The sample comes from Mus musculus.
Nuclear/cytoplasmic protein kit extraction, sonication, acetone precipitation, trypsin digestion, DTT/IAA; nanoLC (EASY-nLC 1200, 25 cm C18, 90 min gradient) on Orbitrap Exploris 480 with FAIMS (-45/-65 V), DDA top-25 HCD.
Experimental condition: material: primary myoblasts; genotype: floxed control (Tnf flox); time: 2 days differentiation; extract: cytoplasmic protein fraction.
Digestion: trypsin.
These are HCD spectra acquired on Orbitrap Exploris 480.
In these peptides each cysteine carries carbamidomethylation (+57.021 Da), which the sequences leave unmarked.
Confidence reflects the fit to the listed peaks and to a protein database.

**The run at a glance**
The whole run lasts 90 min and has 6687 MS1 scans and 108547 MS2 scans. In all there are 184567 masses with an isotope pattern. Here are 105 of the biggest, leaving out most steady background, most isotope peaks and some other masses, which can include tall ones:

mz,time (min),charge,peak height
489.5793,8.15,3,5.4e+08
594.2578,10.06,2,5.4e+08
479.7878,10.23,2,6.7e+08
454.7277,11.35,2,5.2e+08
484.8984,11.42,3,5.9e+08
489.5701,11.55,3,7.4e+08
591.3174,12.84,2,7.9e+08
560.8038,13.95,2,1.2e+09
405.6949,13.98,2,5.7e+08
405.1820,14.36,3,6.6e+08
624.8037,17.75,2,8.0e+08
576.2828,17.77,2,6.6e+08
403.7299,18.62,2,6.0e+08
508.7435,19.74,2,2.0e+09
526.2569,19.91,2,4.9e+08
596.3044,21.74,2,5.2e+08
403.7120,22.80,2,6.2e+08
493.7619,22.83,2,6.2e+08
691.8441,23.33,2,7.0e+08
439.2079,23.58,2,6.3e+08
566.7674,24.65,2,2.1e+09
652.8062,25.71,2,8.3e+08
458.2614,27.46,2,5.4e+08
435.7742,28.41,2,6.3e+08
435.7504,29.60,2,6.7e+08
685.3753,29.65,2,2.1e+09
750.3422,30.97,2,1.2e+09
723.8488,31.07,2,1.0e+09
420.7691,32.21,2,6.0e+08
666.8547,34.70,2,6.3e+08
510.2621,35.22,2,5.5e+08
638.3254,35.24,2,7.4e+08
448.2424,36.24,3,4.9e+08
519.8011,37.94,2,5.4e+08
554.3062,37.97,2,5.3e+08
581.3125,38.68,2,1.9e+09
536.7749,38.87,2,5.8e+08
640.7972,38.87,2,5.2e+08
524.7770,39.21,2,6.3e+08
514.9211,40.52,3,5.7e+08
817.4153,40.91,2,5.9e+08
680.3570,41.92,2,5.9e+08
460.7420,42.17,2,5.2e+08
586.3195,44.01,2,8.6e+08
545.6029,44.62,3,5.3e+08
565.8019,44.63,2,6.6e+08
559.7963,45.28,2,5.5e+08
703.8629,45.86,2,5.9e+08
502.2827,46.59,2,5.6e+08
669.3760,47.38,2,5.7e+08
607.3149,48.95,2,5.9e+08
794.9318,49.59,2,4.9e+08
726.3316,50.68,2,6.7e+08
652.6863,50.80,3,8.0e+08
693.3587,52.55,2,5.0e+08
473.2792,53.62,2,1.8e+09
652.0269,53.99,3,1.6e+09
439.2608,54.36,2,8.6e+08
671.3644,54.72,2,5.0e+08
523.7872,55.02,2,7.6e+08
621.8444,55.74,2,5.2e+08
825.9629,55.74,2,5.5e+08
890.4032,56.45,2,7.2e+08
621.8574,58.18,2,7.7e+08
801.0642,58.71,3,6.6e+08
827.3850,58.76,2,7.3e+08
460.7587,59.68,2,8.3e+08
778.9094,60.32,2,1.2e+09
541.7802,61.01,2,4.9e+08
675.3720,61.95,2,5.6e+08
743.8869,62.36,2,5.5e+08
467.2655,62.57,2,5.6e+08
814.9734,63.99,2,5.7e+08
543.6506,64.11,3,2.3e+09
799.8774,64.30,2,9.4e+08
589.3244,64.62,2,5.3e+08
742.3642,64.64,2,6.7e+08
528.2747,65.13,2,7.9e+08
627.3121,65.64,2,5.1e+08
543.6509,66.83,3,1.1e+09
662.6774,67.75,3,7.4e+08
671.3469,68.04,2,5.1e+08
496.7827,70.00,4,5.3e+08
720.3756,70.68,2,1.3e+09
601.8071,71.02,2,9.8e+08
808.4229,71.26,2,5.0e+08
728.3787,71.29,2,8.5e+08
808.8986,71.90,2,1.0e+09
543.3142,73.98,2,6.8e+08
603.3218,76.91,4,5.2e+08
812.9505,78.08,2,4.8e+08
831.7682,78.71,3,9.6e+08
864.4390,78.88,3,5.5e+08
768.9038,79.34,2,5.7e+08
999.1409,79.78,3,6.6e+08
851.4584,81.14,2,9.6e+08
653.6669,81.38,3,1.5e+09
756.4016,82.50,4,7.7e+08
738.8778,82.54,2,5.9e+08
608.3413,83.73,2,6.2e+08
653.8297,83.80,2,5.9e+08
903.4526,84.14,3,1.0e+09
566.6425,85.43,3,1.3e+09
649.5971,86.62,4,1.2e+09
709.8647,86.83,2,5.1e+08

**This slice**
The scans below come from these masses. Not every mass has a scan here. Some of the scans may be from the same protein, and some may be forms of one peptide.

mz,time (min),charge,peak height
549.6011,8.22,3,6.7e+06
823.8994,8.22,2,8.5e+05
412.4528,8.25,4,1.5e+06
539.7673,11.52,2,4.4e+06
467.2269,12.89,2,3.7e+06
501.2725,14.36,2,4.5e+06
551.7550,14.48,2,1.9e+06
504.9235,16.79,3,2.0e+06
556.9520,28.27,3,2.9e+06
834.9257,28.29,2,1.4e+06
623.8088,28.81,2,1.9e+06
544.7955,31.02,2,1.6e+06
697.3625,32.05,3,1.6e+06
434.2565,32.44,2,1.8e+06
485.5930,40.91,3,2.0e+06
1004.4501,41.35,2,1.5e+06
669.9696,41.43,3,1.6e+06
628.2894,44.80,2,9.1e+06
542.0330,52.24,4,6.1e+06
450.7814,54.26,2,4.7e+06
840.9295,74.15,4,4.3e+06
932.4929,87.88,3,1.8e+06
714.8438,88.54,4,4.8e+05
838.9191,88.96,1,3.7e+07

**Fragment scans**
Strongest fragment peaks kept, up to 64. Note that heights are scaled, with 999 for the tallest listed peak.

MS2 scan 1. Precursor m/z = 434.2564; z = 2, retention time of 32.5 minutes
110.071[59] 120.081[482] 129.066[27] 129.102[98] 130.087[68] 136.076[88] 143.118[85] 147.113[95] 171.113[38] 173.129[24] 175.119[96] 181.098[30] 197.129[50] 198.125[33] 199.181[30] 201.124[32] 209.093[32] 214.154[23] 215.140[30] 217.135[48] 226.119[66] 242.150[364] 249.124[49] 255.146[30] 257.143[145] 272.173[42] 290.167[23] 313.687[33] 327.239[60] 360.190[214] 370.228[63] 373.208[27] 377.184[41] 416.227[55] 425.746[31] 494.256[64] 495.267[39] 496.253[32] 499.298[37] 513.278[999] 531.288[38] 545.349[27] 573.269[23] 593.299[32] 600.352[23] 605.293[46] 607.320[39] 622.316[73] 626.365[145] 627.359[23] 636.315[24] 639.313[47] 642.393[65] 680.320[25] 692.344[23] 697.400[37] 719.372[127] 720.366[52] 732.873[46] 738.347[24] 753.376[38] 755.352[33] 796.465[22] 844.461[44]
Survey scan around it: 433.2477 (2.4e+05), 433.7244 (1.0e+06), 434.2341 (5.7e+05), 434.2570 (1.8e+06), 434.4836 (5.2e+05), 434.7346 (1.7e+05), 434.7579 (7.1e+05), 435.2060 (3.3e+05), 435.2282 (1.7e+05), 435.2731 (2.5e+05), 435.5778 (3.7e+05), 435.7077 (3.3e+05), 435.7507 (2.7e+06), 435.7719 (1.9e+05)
Likeliest peptide: AGLLPSGPR, 99%
Ion assignments: 129.07 b2, 143.12 internal GL-CO, 171.11 internal GL, 175.12 y1, 214.15 a3, 242.15 b3, 255.15 y2-NH3, 257.14 y5^2+, 272.17 y2, 313.69 y6^2+, 370.23 y7^2+, 416.23 y4, 425.75 prec-NH3^2+, 495.27 y5-H2O, 496.25 y5-NH3, 513.28 y5, 626.37 y6, 796.47 y8

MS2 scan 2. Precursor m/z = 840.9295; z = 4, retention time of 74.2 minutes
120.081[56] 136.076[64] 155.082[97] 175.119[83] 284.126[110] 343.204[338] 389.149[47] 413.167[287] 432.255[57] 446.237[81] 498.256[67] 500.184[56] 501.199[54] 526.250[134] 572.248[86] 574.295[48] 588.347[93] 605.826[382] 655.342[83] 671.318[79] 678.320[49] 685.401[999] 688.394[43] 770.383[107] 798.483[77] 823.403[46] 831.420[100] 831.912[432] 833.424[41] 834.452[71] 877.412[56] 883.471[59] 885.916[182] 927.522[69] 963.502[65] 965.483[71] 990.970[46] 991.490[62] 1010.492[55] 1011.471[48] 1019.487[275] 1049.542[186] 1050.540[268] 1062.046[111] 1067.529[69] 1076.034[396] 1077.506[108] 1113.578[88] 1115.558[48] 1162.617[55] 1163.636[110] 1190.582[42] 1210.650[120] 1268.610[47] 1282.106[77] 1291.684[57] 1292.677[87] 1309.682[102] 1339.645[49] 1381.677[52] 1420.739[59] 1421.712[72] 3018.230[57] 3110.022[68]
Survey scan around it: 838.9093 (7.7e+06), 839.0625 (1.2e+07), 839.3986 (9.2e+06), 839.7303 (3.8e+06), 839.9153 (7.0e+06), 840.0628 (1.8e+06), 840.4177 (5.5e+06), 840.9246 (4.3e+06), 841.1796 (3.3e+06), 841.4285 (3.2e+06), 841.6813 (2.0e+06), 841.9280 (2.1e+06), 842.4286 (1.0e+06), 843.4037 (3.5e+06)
Likeliest peptide: EAYHAVVLSYGAEDHQPLGIPGEELPGVVSAR, 99%
Ion assignments: 136.08 Imm-Y, 155.08 internal PG, 175.12 y1, 284.13 internal PGE, 343.20 y7^2+, 413.17 internal PGEE, 432.26 y4, 526.25 internal PGEEL, 572.25 b5, 588.35 y6, 605.83 y12^2+, 671.32 b6, 685.40 y7, 770.38 b7, 798.48 y8, 883.47 b8, 885.92 b16^2+, 927.52 y9, 990.97 b18^2+, 1010.49 b19-H2O^2+, 1019.49 b19^2+, 1050.54 y20^2+, 1067.53 b20-NH3^2+, 1076.03 b20^2+, 1113.58 y11, 1115.56 b10-H2O, 1190.58 b11, 1210.65 y12, 1282.11 b24^2+
Further peaks fit a co-eluting peptide: QMEQISQFLQAAER, charge 2, m/z 839.91; its peaks: 389.15 b3, 446.24 y4, 574.30 y5, 834.45 y7, 1049.54 y9, 1162.62 y10

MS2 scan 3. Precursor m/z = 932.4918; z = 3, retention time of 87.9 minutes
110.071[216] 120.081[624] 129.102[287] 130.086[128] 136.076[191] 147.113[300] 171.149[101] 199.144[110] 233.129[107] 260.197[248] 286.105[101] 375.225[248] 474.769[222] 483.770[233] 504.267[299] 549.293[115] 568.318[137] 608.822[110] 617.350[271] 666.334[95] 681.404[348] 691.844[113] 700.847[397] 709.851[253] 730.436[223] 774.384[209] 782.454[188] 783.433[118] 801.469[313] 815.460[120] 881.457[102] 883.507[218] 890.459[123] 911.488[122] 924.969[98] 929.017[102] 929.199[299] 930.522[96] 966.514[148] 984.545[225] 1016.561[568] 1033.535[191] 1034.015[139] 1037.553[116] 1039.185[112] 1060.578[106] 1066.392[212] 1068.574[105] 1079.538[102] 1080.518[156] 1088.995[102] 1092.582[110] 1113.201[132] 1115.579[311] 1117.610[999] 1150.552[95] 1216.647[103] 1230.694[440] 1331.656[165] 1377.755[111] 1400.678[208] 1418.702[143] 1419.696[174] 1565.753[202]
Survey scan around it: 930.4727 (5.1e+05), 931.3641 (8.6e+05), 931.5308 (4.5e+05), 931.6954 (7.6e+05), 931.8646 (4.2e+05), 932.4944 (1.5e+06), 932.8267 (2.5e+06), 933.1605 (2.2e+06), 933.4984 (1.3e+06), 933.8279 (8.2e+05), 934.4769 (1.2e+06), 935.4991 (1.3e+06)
Likeliest peptide: RGPTGVITTTMTDSFLTSQALLEDLK, 99%
Ion assignments: 120.08 Imm-F, 129.10 y1-H2O, 130.09 y1-NH3, 147.11 y1, 260.20 y2, 375.23 y3, 483.77 b10-H2O^2+, 504.27 y4, 549.29 b11-H2O^2+, 568.32 b6, 608.82 b12^2+, 617.35 y5, 666.33 b13^2+, 681.40 b7, 700.85 b14-H2O^2+, 709.85 b14^2+, 730.44 y6, 774.38 b15-H2O^2+, 782.45 b8, 801.47 y7, 881.46 b17-H2O^2+, 883.51 b9, 890.46 b17^2+, 924.97 b18-H2O^2+, 984.55 b10, 1016.56 y9, 1115.58 b11, 1117.61 y10, 1216.65 b12, 1230.69 y11, 1331.66 b13, 1377.76 y12, 1400.68 b14-H2O, 1418.70 b14, 1419.70 b14 iso1, 1565.75 b15

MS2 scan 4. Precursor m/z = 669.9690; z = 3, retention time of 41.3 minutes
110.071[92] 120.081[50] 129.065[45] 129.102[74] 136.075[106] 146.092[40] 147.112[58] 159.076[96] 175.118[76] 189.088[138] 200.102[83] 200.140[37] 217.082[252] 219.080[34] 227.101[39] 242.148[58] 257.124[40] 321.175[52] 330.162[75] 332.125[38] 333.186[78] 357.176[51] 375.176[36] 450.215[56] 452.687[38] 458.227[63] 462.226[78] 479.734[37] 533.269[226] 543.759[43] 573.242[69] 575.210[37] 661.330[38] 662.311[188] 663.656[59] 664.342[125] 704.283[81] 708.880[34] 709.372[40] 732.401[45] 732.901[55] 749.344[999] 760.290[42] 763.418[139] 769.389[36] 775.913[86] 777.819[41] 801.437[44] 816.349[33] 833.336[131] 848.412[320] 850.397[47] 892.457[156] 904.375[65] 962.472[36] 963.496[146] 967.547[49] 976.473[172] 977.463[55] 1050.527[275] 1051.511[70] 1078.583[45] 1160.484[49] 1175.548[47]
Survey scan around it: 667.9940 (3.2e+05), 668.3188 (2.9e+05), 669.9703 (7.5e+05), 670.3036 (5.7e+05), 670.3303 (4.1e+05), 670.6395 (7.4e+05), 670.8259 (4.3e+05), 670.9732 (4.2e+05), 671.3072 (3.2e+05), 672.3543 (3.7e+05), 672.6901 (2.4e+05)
Likeliest peptide: SELQDMEAQQVSEAESAR, 99%
Ion assignments: 159.08 internal SA, 175.12 y1, 189.09 a2, 200.10 internal AQ, 217.08 b2, 242.15 internal LQ, 257.12 internal QQ, 330.16 b3, 332.13 internal MEA, 333.19 y3, 357.18 internal LQD, 375.18 y7^2+, 458.23 b4, 462.23 y4, 479.73 y9-H2O^2+, 533.27 y5, 543.76 y10-H2O^2+, 573.24 b5, 662.31 y6, 704.28 b6, 749.34 y7, 833.34 b7, 848.41 y8, 904.38 b8, 976.47 y9, 1160.48 b10, 1175.55 y11

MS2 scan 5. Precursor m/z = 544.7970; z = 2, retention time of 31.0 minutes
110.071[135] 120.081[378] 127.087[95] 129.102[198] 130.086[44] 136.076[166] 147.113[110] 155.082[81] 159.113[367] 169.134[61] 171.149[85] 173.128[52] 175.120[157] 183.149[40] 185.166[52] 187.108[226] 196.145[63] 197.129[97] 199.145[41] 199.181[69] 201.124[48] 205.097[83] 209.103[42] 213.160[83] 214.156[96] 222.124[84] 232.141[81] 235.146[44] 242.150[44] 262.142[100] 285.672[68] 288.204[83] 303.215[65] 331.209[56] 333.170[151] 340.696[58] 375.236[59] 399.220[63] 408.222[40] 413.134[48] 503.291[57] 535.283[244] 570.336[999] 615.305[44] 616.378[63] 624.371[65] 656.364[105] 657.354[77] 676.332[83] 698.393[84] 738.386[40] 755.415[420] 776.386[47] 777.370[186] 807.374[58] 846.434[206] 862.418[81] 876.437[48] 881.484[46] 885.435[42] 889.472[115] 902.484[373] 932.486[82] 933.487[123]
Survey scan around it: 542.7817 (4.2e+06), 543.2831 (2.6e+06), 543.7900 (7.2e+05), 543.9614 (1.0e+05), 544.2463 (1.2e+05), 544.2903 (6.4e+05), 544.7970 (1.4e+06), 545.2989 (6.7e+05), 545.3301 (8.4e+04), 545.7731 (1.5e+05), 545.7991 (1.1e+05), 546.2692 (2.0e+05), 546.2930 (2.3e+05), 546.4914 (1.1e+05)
Likeliest peptide: SVFGQPAAVGR, 99%
Ion assignments: 120.08 Imm-F, 159.11 a2, 175.12 y1, 187.11 b2, 205.10 internal FG, 232.14 y2, 242.15 internal AAV, 285.67 y6^2+, 331.21 y3, 570.34 y6, 698.39 y7, 738.39 y8-NH3, 755.42 y8, 902.48 y9

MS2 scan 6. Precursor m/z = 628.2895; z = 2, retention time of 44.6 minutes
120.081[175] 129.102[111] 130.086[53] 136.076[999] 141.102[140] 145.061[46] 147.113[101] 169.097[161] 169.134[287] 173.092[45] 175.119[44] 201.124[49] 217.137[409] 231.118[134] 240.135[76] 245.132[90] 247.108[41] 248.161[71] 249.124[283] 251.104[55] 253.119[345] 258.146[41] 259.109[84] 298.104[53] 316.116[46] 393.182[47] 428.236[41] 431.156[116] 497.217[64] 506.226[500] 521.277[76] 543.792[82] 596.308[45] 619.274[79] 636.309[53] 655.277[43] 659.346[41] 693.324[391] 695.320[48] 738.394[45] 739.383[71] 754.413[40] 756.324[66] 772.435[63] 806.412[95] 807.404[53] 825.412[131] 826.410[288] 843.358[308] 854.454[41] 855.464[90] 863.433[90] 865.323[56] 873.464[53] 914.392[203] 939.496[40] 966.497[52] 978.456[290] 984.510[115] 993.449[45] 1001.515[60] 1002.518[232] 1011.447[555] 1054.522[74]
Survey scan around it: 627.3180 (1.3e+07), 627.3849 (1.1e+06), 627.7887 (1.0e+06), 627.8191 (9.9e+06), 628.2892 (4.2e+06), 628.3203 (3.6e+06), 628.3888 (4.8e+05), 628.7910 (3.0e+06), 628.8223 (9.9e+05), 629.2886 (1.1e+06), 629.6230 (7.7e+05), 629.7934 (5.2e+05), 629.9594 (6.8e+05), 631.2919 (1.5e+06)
Likeliest peptide: IMPASTFDMDK, 99%
Ion assignments: 120.08 Imm-F, 129.10 y1-H2O, 130.09 y1-NH3, 147.11 y1, 217.14 a2, 245.13 b2, 393.18 y3, 497.22 y9-H2O^2+, 506.23 y9^2+, 619.27 internal PASTFD, 655.28 y5, 756.32 y6, 843.36 y7, 914.39 y8, 1011.45 y9

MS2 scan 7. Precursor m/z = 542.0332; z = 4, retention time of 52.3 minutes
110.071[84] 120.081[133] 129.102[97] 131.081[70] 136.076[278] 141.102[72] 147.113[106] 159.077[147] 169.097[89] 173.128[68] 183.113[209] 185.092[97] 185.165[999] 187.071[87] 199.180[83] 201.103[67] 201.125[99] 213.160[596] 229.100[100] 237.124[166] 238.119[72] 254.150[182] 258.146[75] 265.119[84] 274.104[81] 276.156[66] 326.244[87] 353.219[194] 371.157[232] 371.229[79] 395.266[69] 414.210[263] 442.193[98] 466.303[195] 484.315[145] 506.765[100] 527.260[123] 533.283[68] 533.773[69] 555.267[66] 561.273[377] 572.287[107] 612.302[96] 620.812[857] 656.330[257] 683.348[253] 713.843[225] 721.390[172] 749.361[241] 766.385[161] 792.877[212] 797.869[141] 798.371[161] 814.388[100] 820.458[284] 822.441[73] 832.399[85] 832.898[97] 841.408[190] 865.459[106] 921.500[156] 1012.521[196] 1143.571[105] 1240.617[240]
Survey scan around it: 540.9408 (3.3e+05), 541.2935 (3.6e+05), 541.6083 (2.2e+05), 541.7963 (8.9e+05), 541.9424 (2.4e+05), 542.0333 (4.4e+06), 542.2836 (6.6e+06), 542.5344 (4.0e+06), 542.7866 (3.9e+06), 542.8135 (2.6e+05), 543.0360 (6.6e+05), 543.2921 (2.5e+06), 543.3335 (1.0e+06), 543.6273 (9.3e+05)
Likeliest peptide: not identified

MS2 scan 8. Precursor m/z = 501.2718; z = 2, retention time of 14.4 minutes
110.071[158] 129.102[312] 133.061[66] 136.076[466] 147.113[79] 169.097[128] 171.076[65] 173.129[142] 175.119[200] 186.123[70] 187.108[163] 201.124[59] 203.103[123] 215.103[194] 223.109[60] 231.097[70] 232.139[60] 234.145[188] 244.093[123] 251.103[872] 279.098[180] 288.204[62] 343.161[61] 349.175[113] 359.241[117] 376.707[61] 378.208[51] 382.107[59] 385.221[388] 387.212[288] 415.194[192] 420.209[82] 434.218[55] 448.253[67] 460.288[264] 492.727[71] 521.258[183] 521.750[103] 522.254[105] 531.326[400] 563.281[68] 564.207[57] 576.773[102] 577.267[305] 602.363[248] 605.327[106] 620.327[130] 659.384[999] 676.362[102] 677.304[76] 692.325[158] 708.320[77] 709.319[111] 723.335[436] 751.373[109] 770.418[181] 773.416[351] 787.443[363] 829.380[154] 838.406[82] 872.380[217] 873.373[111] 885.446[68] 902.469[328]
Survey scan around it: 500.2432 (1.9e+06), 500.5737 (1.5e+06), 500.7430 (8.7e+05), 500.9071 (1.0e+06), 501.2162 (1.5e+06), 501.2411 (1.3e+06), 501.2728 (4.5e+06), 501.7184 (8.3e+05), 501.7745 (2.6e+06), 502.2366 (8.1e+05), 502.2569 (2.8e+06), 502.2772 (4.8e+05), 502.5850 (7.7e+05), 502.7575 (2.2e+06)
Likeliest peptide: VDQGAATALR, 99%
Ion assignments: 175.12 y1, 187.11 a2, 215.10 b2, 288.20 y2, 343.16 b3, 359.24 y3, 385.22 y8-H2O^2+, 460.29 y4, 531.33 y5, 602.36 y6, 659.38 y7, 770.42 y8-NH3, 787.44 y8, 885.45 y9-NH3, 902.47 y9

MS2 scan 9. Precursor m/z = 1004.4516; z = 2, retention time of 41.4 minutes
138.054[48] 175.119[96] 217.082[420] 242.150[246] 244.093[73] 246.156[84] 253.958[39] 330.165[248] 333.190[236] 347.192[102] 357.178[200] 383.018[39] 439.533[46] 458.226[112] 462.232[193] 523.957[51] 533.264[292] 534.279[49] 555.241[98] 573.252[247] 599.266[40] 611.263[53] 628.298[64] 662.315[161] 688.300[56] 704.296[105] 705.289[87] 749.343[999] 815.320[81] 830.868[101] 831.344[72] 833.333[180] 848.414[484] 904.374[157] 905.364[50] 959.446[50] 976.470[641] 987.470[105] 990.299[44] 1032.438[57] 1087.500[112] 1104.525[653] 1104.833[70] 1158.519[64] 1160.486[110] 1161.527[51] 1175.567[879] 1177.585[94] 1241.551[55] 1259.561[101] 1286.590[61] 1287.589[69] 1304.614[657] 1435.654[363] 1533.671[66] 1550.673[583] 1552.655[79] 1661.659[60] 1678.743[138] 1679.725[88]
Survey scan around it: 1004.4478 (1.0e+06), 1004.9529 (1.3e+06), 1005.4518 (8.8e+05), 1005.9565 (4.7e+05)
The same neutral mass as scan 4, in a different charge state and at about the same time. Shared peaks include scan 4's y3, y4, y5, y6, y7, y8, y9 and y11.
Likeliest peptide: SELQDMEAQQVSEAESAR, 99%
Ion assignments: 175.12 y1, 217.08 b2, 242.15 internal LQ, 244.09 internal QD, 246.16 y2, 330.17 b3, 333.19 y3, 357.18 internal LQD, 458.23 b4, 462.23 y4, 533.26 y5, 555.24 b5-H2O, 573.25 b5, 662.32 y6, 704.30 b6, 749.34 y7, 815.32 b7-H2O, 830.87 y15-H2O^2+, 833.33 b7, 848.41 y8, 904.37 b8, 959.45 y9-NH3, 976.47 y9, 1032.44 b9, 1087.50 y10-NH3, 1104.53 y10, 1160.49 b10, 1175.57 y11, 1241.55 b11-H2O, 1259.56 b11, 1286.59 y12-H2O, 1287.59 y12-NH3, 1304.61 y12, 1435.65 y13, 1533.67 y14-NH3, 1550.67 y14, 1678.74 y15

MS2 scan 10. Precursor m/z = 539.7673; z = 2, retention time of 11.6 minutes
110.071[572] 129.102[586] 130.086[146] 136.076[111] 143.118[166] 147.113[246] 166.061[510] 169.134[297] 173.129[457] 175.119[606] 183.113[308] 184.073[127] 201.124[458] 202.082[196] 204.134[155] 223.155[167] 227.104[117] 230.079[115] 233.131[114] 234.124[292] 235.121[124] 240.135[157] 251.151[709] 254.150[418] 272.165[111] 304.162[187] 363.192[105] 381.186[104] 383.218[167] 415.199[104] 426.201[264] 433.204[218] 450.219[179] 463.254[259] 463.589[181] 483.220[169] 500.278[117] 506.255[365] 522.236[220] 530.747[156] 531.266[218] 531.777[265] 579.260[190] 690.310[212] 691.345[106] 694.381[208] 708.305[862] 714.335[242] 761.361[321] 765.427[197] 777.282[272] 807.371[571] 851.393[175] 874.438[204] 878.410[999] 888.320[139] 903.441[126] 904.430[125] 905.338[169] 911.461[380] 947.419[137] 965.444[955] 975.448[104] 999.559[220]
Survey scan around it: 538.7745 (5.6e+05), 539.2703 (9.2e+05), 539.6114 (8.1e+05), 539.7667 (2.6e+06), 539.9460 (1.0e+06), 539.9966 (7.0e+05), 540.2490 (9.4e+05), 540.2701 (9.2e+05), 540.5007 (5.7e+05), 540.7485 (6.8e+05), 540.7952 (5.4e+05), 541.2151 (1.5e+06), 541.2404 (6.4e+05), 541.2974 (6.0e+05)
Likeliest peptide: LSAVEESTDK, 99%
Ion assignments: 129.10 y1-H2O, 130.09 y1-NH3, 147.11 y1, 173.13 a2, 183.11 b2-H2O, 201.12 b2, 254.15 b3-H2O, 363.19 y3, 450.22 y4, 483.22 y9^2+, 500.28 b5, 579.26 y5, 708.31 y6, 807.37 y7, 878.41 y8, 965.44 y9

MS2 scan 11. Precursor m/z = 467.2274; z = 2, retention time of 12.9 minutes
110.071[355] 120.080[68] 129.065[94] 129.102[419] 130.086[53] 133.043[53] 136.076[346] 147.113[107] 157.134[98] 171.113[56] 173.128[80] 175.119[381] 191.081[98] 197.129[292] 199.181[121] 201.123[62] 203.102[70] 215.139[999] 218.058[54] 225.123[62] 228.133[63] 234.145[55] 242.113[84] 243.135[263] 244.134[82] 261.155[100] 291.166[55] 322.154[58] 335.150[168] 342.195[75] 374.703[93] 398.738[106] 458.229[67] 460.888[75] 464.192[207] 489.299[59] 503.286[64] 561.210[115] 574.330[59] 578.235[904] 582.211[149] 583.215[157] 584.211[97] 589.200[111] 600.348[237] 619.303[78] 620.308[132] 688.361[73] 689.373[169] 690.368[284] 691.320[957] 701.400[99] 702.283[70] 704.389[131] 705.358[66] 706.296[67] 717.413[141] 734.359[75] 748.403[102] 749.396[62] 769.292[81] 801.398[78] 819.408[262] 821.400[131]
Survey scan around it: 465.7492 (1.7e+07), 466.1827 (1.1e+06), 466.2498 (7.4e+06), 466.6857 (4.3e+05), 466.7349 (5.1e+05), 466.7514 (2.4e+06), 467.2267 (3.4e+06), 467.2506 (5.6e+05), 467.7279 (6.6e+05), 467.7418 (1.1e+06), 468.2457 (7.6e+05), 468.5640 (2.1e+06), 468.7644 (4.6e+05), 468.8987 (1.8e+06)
Likeliest peptide: EIINECR, 98%
Ion assignments: 133.04 Imm-C(cam), 175.12 y1, 215.14 a2, 225.12 b2-H2O, 243.14 b2, 335.15 y2, 464.19 y3, 561.21 y4-NH3, 578.24 y4, 691.32 y5

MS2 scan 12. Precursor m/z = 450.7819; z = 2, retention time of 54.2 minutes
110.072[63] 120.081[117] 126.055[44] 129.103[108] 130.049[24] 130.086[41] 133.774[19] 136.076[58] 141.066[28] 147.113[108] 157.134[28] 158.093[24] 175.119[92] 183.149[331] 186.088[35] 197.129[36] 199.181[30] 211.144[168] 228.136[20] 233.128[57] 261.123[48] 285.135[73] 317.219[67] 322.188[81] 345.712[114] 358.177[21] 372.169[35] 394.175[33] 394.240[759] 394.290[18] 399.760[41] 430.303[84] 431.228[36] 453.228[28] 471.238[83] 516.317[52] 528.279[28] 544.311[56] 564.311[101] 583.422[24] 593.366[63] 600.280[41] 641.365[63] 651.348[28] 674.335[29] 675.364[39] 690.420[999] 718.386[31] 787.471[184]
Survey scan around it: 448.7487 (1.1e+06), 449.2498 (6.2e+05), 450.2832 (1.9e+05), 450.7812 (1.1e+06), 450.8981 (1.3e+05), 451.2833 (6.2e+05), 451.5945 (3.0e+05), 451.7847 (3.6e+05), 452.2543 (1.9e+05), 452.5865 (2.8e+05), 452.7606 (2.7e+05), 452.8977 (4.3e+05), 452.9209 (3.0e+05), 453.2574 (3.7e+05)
Likeliest peptide: LPPYLGLK, 99%
Ion assignments: 129.10 y1-H2O, 130.09 y1-NH3, 136.08 Imm-Y, 147.11 y1, 183.15 a2, 211.14 b2, 233.13 internal PY-CO, 261.12 internal PY, 317.22 y3, 345.71 y6^2+, 358.18 internal PPY, 394.24 y7^2+, 430.30 y4, 431.23 internal PYLG, 528.28 internal PPYLG, 544.31 internal PYLGL, 593.37 y5, 641.37 b6, 690.42 y6, 787.47 y7

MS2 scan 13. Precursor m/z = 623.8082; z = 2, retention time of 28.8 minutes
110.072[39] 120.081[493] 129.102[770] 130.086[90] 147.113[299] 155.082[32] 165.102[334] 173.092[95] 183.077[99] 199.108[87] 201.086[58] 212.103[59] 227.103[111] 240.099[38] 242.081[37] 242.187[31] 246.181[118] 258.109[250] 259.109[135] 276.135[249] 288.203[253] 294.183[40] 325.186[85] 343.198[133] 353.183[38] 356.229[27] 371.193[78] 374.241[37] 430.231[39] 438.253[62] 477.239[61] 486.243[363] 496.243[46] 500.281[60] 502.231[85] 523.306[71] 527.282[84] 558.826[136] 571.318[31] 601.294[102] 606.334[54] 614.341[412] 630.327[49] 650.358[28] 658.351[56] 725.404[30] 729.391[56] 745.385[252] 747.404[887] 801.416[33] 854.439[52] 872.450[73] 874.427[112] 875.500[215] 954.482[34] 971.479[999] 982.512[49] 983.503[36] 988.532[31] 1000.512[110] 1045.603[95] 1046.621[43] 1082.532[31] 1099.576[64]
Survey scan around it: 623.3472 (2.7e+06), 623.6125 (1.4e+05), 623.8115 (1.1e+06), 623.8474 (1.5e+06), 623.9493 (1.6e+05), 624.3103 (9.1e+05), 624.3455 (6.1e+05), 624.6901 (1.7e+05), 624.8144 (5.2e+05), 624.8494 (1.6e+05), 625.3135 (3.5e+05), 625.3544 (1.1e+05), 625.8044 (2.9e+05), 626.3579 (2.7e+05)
Likeliest peptide: FQPESSAPDLR, 99%
Ion assignments: 120.08 Imm-F, 259.11 b2-NH3, 276.14 b2, 288.20 y2, 477.24 y9-H2O^2+, 486.24 y9^2+, 500.28 y4, 502.23 b4, 571.32 y5, 658.35 y6, 745.39 y7, 874.43 y8, 971.48 y9
Further peaks fit a co-eluting peptide: EAGLKPFEQVK, charge 2, m/z 623.35; its peaks: 147.11 y1, 201.09 b2, 246.18 y2, 258.11 b3, 371.19 b4, 374.24 y3, 747.40 y6, 872.45 b8, 875.50 y7, 1000.51 b9, 1045.60 y9, 1099.58 b10

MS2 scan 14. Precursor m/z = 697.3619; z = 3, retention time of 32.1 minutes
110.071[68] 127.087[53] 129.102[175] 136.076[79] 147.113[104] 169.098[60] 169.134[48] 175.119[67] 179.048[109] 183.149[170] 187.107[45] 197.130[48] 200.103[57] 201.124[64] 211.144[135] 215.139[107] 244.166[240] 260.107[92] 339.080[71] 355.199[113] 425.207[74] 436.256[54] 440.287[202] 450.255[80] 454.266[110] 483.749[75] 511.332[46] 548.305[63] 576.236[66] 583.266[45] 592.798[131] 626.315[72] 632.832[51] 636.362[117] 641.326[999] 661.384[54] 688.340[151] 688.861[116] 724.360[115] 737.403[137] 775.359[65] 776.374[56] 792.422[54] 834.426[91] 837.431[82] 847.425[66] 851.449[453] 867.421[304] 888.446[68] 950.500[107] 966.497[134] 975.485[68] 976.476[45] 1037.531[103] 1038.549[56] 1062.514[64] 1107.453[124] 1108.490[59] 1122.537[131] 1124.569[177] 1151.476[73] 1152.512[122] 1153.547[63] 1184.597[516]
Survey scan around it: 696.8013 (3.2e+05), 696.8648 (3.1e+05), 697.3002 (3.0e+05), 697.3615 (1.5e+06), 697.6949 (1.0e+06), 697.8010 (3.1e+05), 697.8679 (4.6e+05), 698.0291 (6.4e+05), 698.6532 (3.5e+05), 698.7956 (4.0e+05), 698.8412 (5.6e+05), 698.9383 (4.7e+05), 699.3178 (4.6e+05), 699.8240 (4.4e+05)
Likeliest peptide: APVSPSSPSGVSSVNTSVTTTK, 99%
Ion assignments: 129.10 y1-H2O, 147.11 y1, 169.10 b2, 355.20 b4, 450.26 y4, 626.32 b7, 636.36 y6, 641.33 y20^3+, 724.36 y15-NH3^2+, 737.40 y7, 834.43 y8-NH3, 851.45 y8, 867.42 b10, 950.50 y9, 966.50 b11, 1037.53 y10, 1122.54 b13-H2O, 1124.57 y11

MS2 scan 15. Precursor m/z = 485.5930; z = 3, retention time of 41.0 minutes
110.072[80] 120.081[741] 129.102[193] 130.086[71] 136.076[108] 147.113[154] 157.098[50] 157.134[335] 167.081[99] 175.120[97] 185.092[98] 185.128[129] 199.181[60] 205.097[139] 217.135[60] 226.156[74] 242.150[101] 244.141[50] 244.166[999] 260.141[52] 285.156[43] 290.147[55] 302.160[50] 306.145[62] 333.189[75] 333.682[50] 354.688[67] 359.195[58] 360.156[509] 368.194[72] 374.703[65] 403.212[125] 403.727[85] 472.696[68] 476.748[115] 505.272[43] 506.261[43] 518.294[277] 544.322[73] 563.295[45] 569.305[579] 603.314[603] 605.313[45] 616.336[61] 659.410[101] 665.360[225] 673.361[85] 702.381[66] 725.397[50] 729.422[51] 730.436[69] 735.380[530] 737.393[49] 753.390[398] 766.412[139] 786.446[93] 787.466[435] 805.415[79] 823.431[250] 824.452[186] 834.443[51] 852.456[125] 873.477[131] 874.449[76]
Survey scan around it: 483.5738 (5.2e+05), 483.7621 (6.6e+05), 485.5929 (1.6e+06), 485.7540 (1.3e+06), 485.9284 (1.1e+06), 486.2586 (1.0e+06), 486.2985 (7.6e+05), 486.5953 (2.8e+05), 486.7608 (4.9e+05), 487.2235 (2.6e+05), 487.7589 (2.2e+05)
Likeliest peptide: SRPIDPSVPFDPK, 99%
Ion assignments: 120.08 Imm-F, 129.10 y1-H2O, 130.09 y1-NH3, 147.11 y1, 157.10 internal PS-CO, 167.08 internal PS-H2O, 185.09 internal PS, 226.16 y2-H2O, 244.14 b2, 244.17 y2, 285.16 b5^2+, 302.16 y5^2+, 333.68 b6^2+, 359.20 y3, 360.16 internal PFD, 368.19 b7-H2O^2+, 506.26 y4, 569.31 b5, 603.31 y5, 702.38 y6, 725.40 a7, 735.38 b7-H2O, 753.39 b7, 834.44 b8-H2O, 852.46 b8
Further peaks fit a co-eluting peptide: FGTFGGLGSK, charge 2, m/z 485.75; its peaks: 205.10 b2, 306.15 b3, 518.29 y6, 665.36 y7, 766.41 y8, 823.43 y9

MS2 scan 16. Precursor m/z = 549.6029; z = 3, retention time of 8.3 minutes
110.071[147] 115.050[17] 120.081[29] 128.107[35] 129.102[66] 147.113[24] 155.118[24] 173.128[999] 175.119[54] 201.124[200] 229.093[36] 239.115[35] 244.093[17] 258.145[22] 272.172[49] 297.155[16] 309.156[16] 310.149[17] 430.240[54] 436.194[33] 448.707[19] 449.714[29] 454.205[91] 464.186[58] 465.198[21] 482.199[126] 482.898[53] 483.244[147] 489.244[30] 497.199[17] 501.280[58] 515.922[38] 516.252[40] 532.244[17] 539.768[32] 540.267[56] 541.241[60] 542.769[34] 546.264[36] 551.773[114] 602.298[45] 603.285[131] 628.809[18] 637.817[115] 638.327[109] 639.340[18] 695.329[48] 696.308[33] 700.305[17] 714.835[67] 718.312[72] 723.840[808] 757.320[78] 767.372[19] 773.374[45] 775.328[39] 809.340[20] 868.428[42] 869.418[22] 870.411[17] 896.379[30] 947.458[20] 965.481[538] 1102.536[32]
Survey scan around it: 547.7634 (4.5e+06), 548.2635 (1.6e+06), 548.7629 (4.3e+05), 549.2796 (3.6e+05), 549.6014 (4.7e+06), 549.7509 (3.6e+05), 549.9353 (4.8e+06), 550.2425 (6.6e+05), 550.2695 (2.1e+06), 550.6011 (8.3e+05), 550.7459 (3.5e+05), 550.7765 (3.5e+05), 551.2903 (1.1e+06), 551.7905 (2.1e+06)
Likeliest peptide: TVGDATHPTEHASAPR, 99%
Ion assignments: 110.07 Imm-H, 173.13 a2, 175.12 y1, 201.12 b2, 239.12 internal TH, 244.09 internal GDA, 258.15 b3, 272.17 y2, 310.15 internal ATH, 430.24 y4, 482.90 y14^3+, 483.24 y9^2+, 501.28 y5, 515.92 y15^3+, 516.25 y15^3+ iso1, 542.77 y10-H2O^2+, 551.77 y10^2+, 602.30 y11^2+, 628.81 y12-H2O^2+, 637.82 y12^2+, 695.33 y13^2+, 714.84 y14-H2O^2+, 723.84 y14^2+, 767.37 y7, 773.37 y15^2+, 868.43 y8, 965.48 y9, 1102.54 y10

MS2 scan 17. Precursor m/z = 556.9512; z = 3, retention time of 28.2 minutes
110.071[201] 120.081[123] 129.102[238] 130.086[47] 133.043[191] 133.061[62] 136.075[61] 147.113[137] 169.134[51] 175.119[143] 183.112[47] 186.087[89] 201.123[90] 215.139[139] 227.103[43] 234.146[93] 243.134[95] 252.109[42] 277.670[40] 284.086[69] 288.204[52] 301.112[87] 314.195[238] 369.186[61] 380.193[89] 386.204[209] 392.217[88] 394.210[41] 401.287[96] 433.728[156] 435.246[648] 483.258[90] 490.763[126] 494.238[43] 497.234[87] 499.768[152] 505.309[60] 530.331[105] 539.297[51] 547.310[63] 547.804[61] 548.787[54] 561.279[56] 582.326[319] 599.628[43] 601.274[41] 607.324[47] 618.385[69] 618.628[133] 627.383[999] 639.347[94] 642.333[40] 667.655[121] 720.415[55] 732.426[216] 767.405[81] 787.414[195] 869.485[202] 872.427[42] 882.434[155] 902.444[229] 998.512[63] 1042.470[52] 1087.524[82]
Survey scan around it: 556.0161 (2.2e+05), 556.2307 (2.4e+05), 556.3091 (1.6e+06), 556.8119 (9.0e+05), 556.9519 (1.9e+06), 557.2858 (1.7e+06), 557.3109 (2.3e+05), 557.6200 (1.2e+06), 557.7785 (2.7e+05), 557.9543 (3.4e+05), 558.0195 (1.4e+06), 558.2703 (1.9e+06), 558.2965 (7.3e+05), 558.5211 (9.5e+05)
Likeliest peptide: KQEPVGQDCPELLR, 99%
Ion assignments: 120.08 b2-H2O^2+, 133.04 Imm-C(cam), 175.12 y1, 186.09 internal GQ, 215.14 internal EL-CO, 227.10 internal EP, 243.13 internal EL, 288.20 y2, 301.11 internal GQD, 314.20 y5^2+, 386.20 b3, 394.21 y6^2+, 401.29 y3, 483.26 b4, 497.23 internal PVGQD, 530.33 y4, 582.33 b5, 627.38 y5, 639.35 b6, 767.41 b7, 787.41 y6, 882.43 b8, 902.44 y7, 1042.47 b9, 1087.52 y9

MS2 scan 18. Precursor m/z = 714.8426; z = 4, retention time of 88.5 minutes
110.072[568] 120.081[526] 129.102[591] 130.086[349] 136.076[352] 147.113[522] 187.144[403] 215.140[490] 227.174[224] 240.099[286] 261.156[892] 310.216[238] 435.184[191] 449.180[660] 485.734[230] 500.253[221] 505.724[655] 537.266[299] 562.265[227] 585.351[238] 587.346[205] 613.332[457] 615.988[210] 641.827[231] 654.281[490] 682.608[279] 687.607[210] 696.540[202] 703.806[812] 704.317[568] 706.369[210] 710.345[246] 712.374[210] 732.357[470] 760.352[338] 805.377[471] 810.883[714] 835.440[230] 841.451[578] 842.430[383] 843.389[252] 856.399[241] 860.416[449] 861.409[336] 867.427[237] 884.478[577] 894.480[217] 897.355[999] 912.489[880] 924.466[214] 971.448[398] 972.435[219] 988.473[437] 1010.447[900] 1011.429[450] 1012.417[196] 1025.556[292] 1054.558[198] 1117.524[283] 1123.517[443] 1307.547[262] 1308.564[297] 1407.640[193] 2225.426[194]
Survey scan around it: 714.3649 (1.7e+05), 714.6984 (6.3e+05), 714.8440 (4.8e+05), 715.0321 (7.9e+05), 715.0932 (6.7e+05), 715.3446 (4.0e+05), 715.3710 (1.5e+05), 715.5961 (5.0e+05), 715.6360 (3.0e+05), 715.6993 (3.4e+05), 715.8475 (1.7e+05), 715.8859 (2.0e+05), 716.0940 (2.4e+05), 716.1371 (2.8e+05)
Likeliest peptide: CIDHNQEILLTIVNDCIHMFENK, 99%
Ion assignments: 110.07 Imm-H, 120.08 Imm-F, 129.10 y1-H2O, 130.09 y1-NH3, 147.11 y1, 187.14 internal LT-CO, 215.14 internal LT, 227.17 internal IL, 261.16 y2, 449.18 b7^2+, 505.72 b8^2+, 537.27 y4, 562.27 b9^2+, 654.28 y10^2+, 703.81 y11^2+, 710.35 prec-H2O^4+, 760.35 y12^2+, 805.38 y6, 810.88 y13^2+, 867.43 y14^2+, 897.36 b7, 1010.45 b8, 1123.52 b9, 1307.55 y10
Further peaks fit a co-eluting peptide: TPMGIILDALEQQEDNINK, charge 3, m/z 714.70; its peaks: 500.25 b5, 732.36 y6, 841.45 b8, 860.42 y7, 912.49 b9, 988.47 y8

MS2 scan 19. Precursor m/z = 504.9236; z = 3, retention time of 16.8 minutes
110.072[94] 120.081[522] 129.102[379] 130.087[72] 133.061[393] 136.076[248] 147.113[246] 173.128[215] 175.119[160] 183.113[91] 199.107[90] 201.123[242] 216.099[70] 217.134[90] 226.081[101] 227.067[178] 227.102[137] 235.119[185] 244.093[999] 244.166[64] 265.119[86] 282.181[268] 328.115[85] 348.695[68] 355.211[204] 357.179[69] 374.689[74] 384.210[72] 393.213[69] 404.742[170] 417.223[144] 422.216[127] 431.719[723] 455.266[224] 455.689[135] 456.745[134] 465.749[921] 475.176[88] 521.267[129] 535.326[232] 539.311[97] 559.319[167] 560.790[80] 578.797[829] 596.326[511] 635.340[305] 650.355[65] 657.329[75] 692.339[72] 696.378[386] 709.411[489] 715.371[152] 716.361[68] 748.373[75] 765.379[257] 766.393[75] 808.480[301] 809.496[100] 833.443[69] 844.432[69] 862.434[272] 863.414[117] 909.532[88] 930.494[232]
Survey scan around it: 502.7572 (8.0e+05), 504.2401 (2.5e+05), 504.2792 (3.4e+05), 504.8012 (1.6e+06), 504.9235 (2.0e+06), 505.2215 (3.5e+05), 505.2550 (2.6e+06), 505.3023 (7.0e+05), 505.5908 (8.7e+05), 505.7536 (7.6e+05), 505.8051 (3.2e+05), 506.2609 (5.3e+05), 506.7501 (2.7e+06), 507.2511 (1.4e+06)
Likeliest peptide: DQLPEPHHSLSPR, 99%
Ion assignments: 110.07 Imm-H, 175.12 y1, 216.10 a2, 226.08 b2-H2O, 227.07 b2-NH3, 244.09 b2, 348.70 y6^2+, 357.18 b3, 417.22 y7^2+, 455.27 y4-NH3, 456.75 y8-H2O^2+, 465.75 y8^2+, 521.27 y9-H2O^2+, 559.32 y5, 578.80 y10^2+, 635.34 y11^2+, 696.38 y6, 833.44 y7, 930.49 y8
Further peaks fit a co-eluting peptide: VTVLGHVQR, charge 2, m/z 504.80; its peaks: 201.12 b2, 596.33 y5, 709.41 y6, 808.48 y7, 909.53 y8

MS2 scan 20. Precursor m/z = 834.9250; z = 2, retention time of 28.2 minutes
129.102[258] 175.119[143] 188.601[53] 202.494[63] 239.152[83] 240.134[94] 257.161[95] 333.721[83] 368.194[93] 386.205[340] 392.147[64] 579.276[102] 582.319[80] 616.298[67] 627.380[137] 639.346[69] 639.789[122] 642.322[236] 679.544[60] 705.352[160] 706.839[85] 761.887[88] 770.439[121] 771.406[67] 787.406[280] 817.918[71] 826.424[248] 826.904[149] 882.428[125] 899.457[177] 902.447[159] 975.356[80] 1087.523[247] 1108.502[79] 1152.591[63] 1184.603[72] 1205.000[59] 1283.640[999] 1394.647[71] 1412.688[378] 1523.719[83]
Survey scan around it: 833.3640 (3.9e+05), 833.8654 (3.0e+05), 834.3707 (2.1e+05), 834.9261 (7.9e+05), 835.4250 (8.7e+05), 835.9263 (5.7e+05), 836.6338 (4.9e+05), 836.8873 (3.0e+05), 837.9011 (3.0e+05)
The same neutral mass as scan 17, in a different charge state and at about the same time. Shared peaks include scan 17's b5, b6, b8, y1, y5, y6, y7 and y9.
Likeliest peptide: KQEPVGQDCPELLR, 99%
Ion assignments: 175.12 y1, 239.15 b2-H2O, 240.13 b2-NH3, 257.16 b2, 368.19 b3-H2O, 386.21 b3, 582.32 b5, 627.38 y5, 639.35 b6, 642.32 y11^2+, 706.84 y12^2+, 787.41 y6, 826.42 prec-NH3^2+, 882.43 b8, 902.45 y7, 1087.52 y9, 1283.64 y11, 1394.65 y12-H2O, 1412.69 y12, 1523.72 y13-NH3

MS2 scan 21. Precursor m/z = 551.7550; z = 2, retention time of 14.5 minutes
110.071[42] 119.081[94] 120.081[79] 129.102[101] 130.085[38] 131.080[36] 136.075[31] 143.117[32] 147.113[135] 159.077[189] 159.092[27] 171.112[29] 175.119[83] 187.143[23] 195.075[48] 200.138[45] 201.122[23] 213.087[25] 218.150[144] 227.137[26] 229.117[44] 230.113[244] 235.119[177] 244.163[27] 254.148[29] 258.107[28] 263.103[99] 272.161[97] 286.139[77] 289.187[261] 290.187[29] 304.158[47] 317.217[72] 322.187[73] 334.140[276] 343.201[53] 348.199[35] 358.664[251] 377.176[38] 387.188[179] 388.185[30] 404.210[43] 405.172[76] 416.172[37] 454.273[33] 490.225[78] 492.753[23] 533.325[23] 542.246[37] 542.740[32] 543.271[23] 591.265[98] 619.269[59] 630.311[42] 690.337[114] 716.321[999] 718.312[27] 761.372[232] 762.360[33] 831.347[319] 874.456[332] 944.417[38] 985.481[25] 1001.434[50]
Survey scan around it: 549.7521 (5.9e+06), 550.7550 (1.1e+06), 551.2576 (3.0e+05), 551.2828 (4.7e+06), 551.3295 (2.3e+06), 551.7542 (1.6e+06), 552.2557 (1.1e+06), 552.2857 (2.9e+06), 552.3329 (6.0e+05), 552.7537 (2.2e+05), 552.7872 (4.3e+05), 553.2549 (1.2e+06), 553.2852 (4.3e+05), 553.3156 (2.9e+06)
Likeliest peptide: TGLDPEGEER, 99%
Ion assignments: 131.08 a2, 143.12 internal GL-CO, 159.08 b2, 171.11 internal GL, 175.12 y1, 201.12 internal LD-CO, 213.09 internal DP, 229.12 internal LD, 244.16 a3, 254.15 b3-H2O, 272.16 b3, 286.14 internal GLD, 304.16 y2, 358.66 y6^2+, 387.19 b4, 416.17 y7^2+, 490.23 y4, 542.74 prec-H2O^2+, 619.27 y5, 716.32 y6, 831.35 y7, 944.42 y8, 1001.43 y9
Further peaks fit a co-eluting peptide: TQLAVCQQR, charge 2, m/z 552.28; its peaks: 230.11 b2, 591.27 y4, 690.34 y5, 761.37 y6, 874.46 y7

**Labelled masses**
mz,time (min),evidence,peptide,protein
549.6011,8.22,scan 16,TVGDATHPTEHASAPR,Golga5
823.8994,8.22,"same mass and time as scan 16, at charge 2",TVGDATHPTEHASAPR,Golga5
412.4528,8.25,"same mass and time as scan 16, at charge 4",TVGDATHPTEHASAPR,Golga5
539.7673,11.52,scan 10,LSAVEESTDK,Mlkl
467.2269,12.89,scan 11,EIINECR,Mlkl
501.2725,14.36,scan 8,VDQGAATALR,Golga5
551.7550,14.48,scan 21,TGLDPEGEER,Chrnb1
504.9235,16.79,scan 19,DQLPEPHHSLSPR,Chrnb1
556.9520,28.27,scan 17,KQEPVGQDCPELLR,Mlkl
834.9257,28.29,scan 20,KQEPVGQDCPELLR,Mlkl
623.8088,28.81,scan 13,FQPESSAPDLR,Chrnb1
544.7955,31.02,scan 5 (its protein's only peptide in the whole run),SVFGQPAAVGR,Tor4a (rests on one peptide)
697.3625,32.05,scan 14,APVSPSSPSGVSSVNTSVTTTK,Golga5
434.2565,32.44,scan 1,AGLLPSGPR,Fdxr
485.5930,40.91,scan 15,SRPIDPSVPFDPK,Fdxr
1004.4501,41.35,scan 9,SELQDMEAQQVSEAESAR,Golga5
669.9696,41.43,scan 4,SELQDMEAQQVSEAESAR,Golga5
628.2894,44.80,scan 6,IMPASTFDMDK,Carnmt1
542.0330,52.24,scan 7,unassigned,-
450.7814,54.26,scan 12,LPPYLGLK,Chrnb1
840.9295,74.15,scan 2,EAYHAVVLSYGAEDHQPLGIPGEELPGVVSAR,Fdxr
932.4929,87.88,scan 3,RGPTGVITTTMTDSFLTSQALLEDLK,Fdxr
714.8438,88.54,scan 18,CIDHNQEILLTIVNDCIHMFENK,Carnmt1
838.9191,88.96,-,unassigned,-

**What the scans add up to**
- Scans 1, 2, 3 and 15: 4 peptides of NADPH:adrenodoxin oxidoreductase, mitochondrial (Fdxr, Q61578). These scans cover residues 127-158, 367-379 and 404-438 of its 494 residues.
- Scans 4, 8, 9, 14 and 16: 4 peptides of Golgin subfamily A member 5 (Golga5, Q9QYE6). These scans cover residues 18-27, 90-105, 147-168 and 492-509 of its 729 residues.
- Scans 6 and 18: 2 peptides of Carnosine N-methyltransferase (Carnmt1, Q80UY1). These scans cover residues 106-128 and 138-148 of its 400 residues.
- Scans 10, 11, 17 and 20: 3 peptides of Mixed lineage kinase domain-like protein (Mlkl, Q9D2Y4). These scans cover residues 416-436 and 461-470 of its 472 residues.
- Scans 12, 13, 19 and 21: 4 peptides of Acetylcholine receptor subunit beta (Chrnb1, P09690). These scans cover residues 183-192, 354-361, 368-380 and 407-417 of its 501 residues.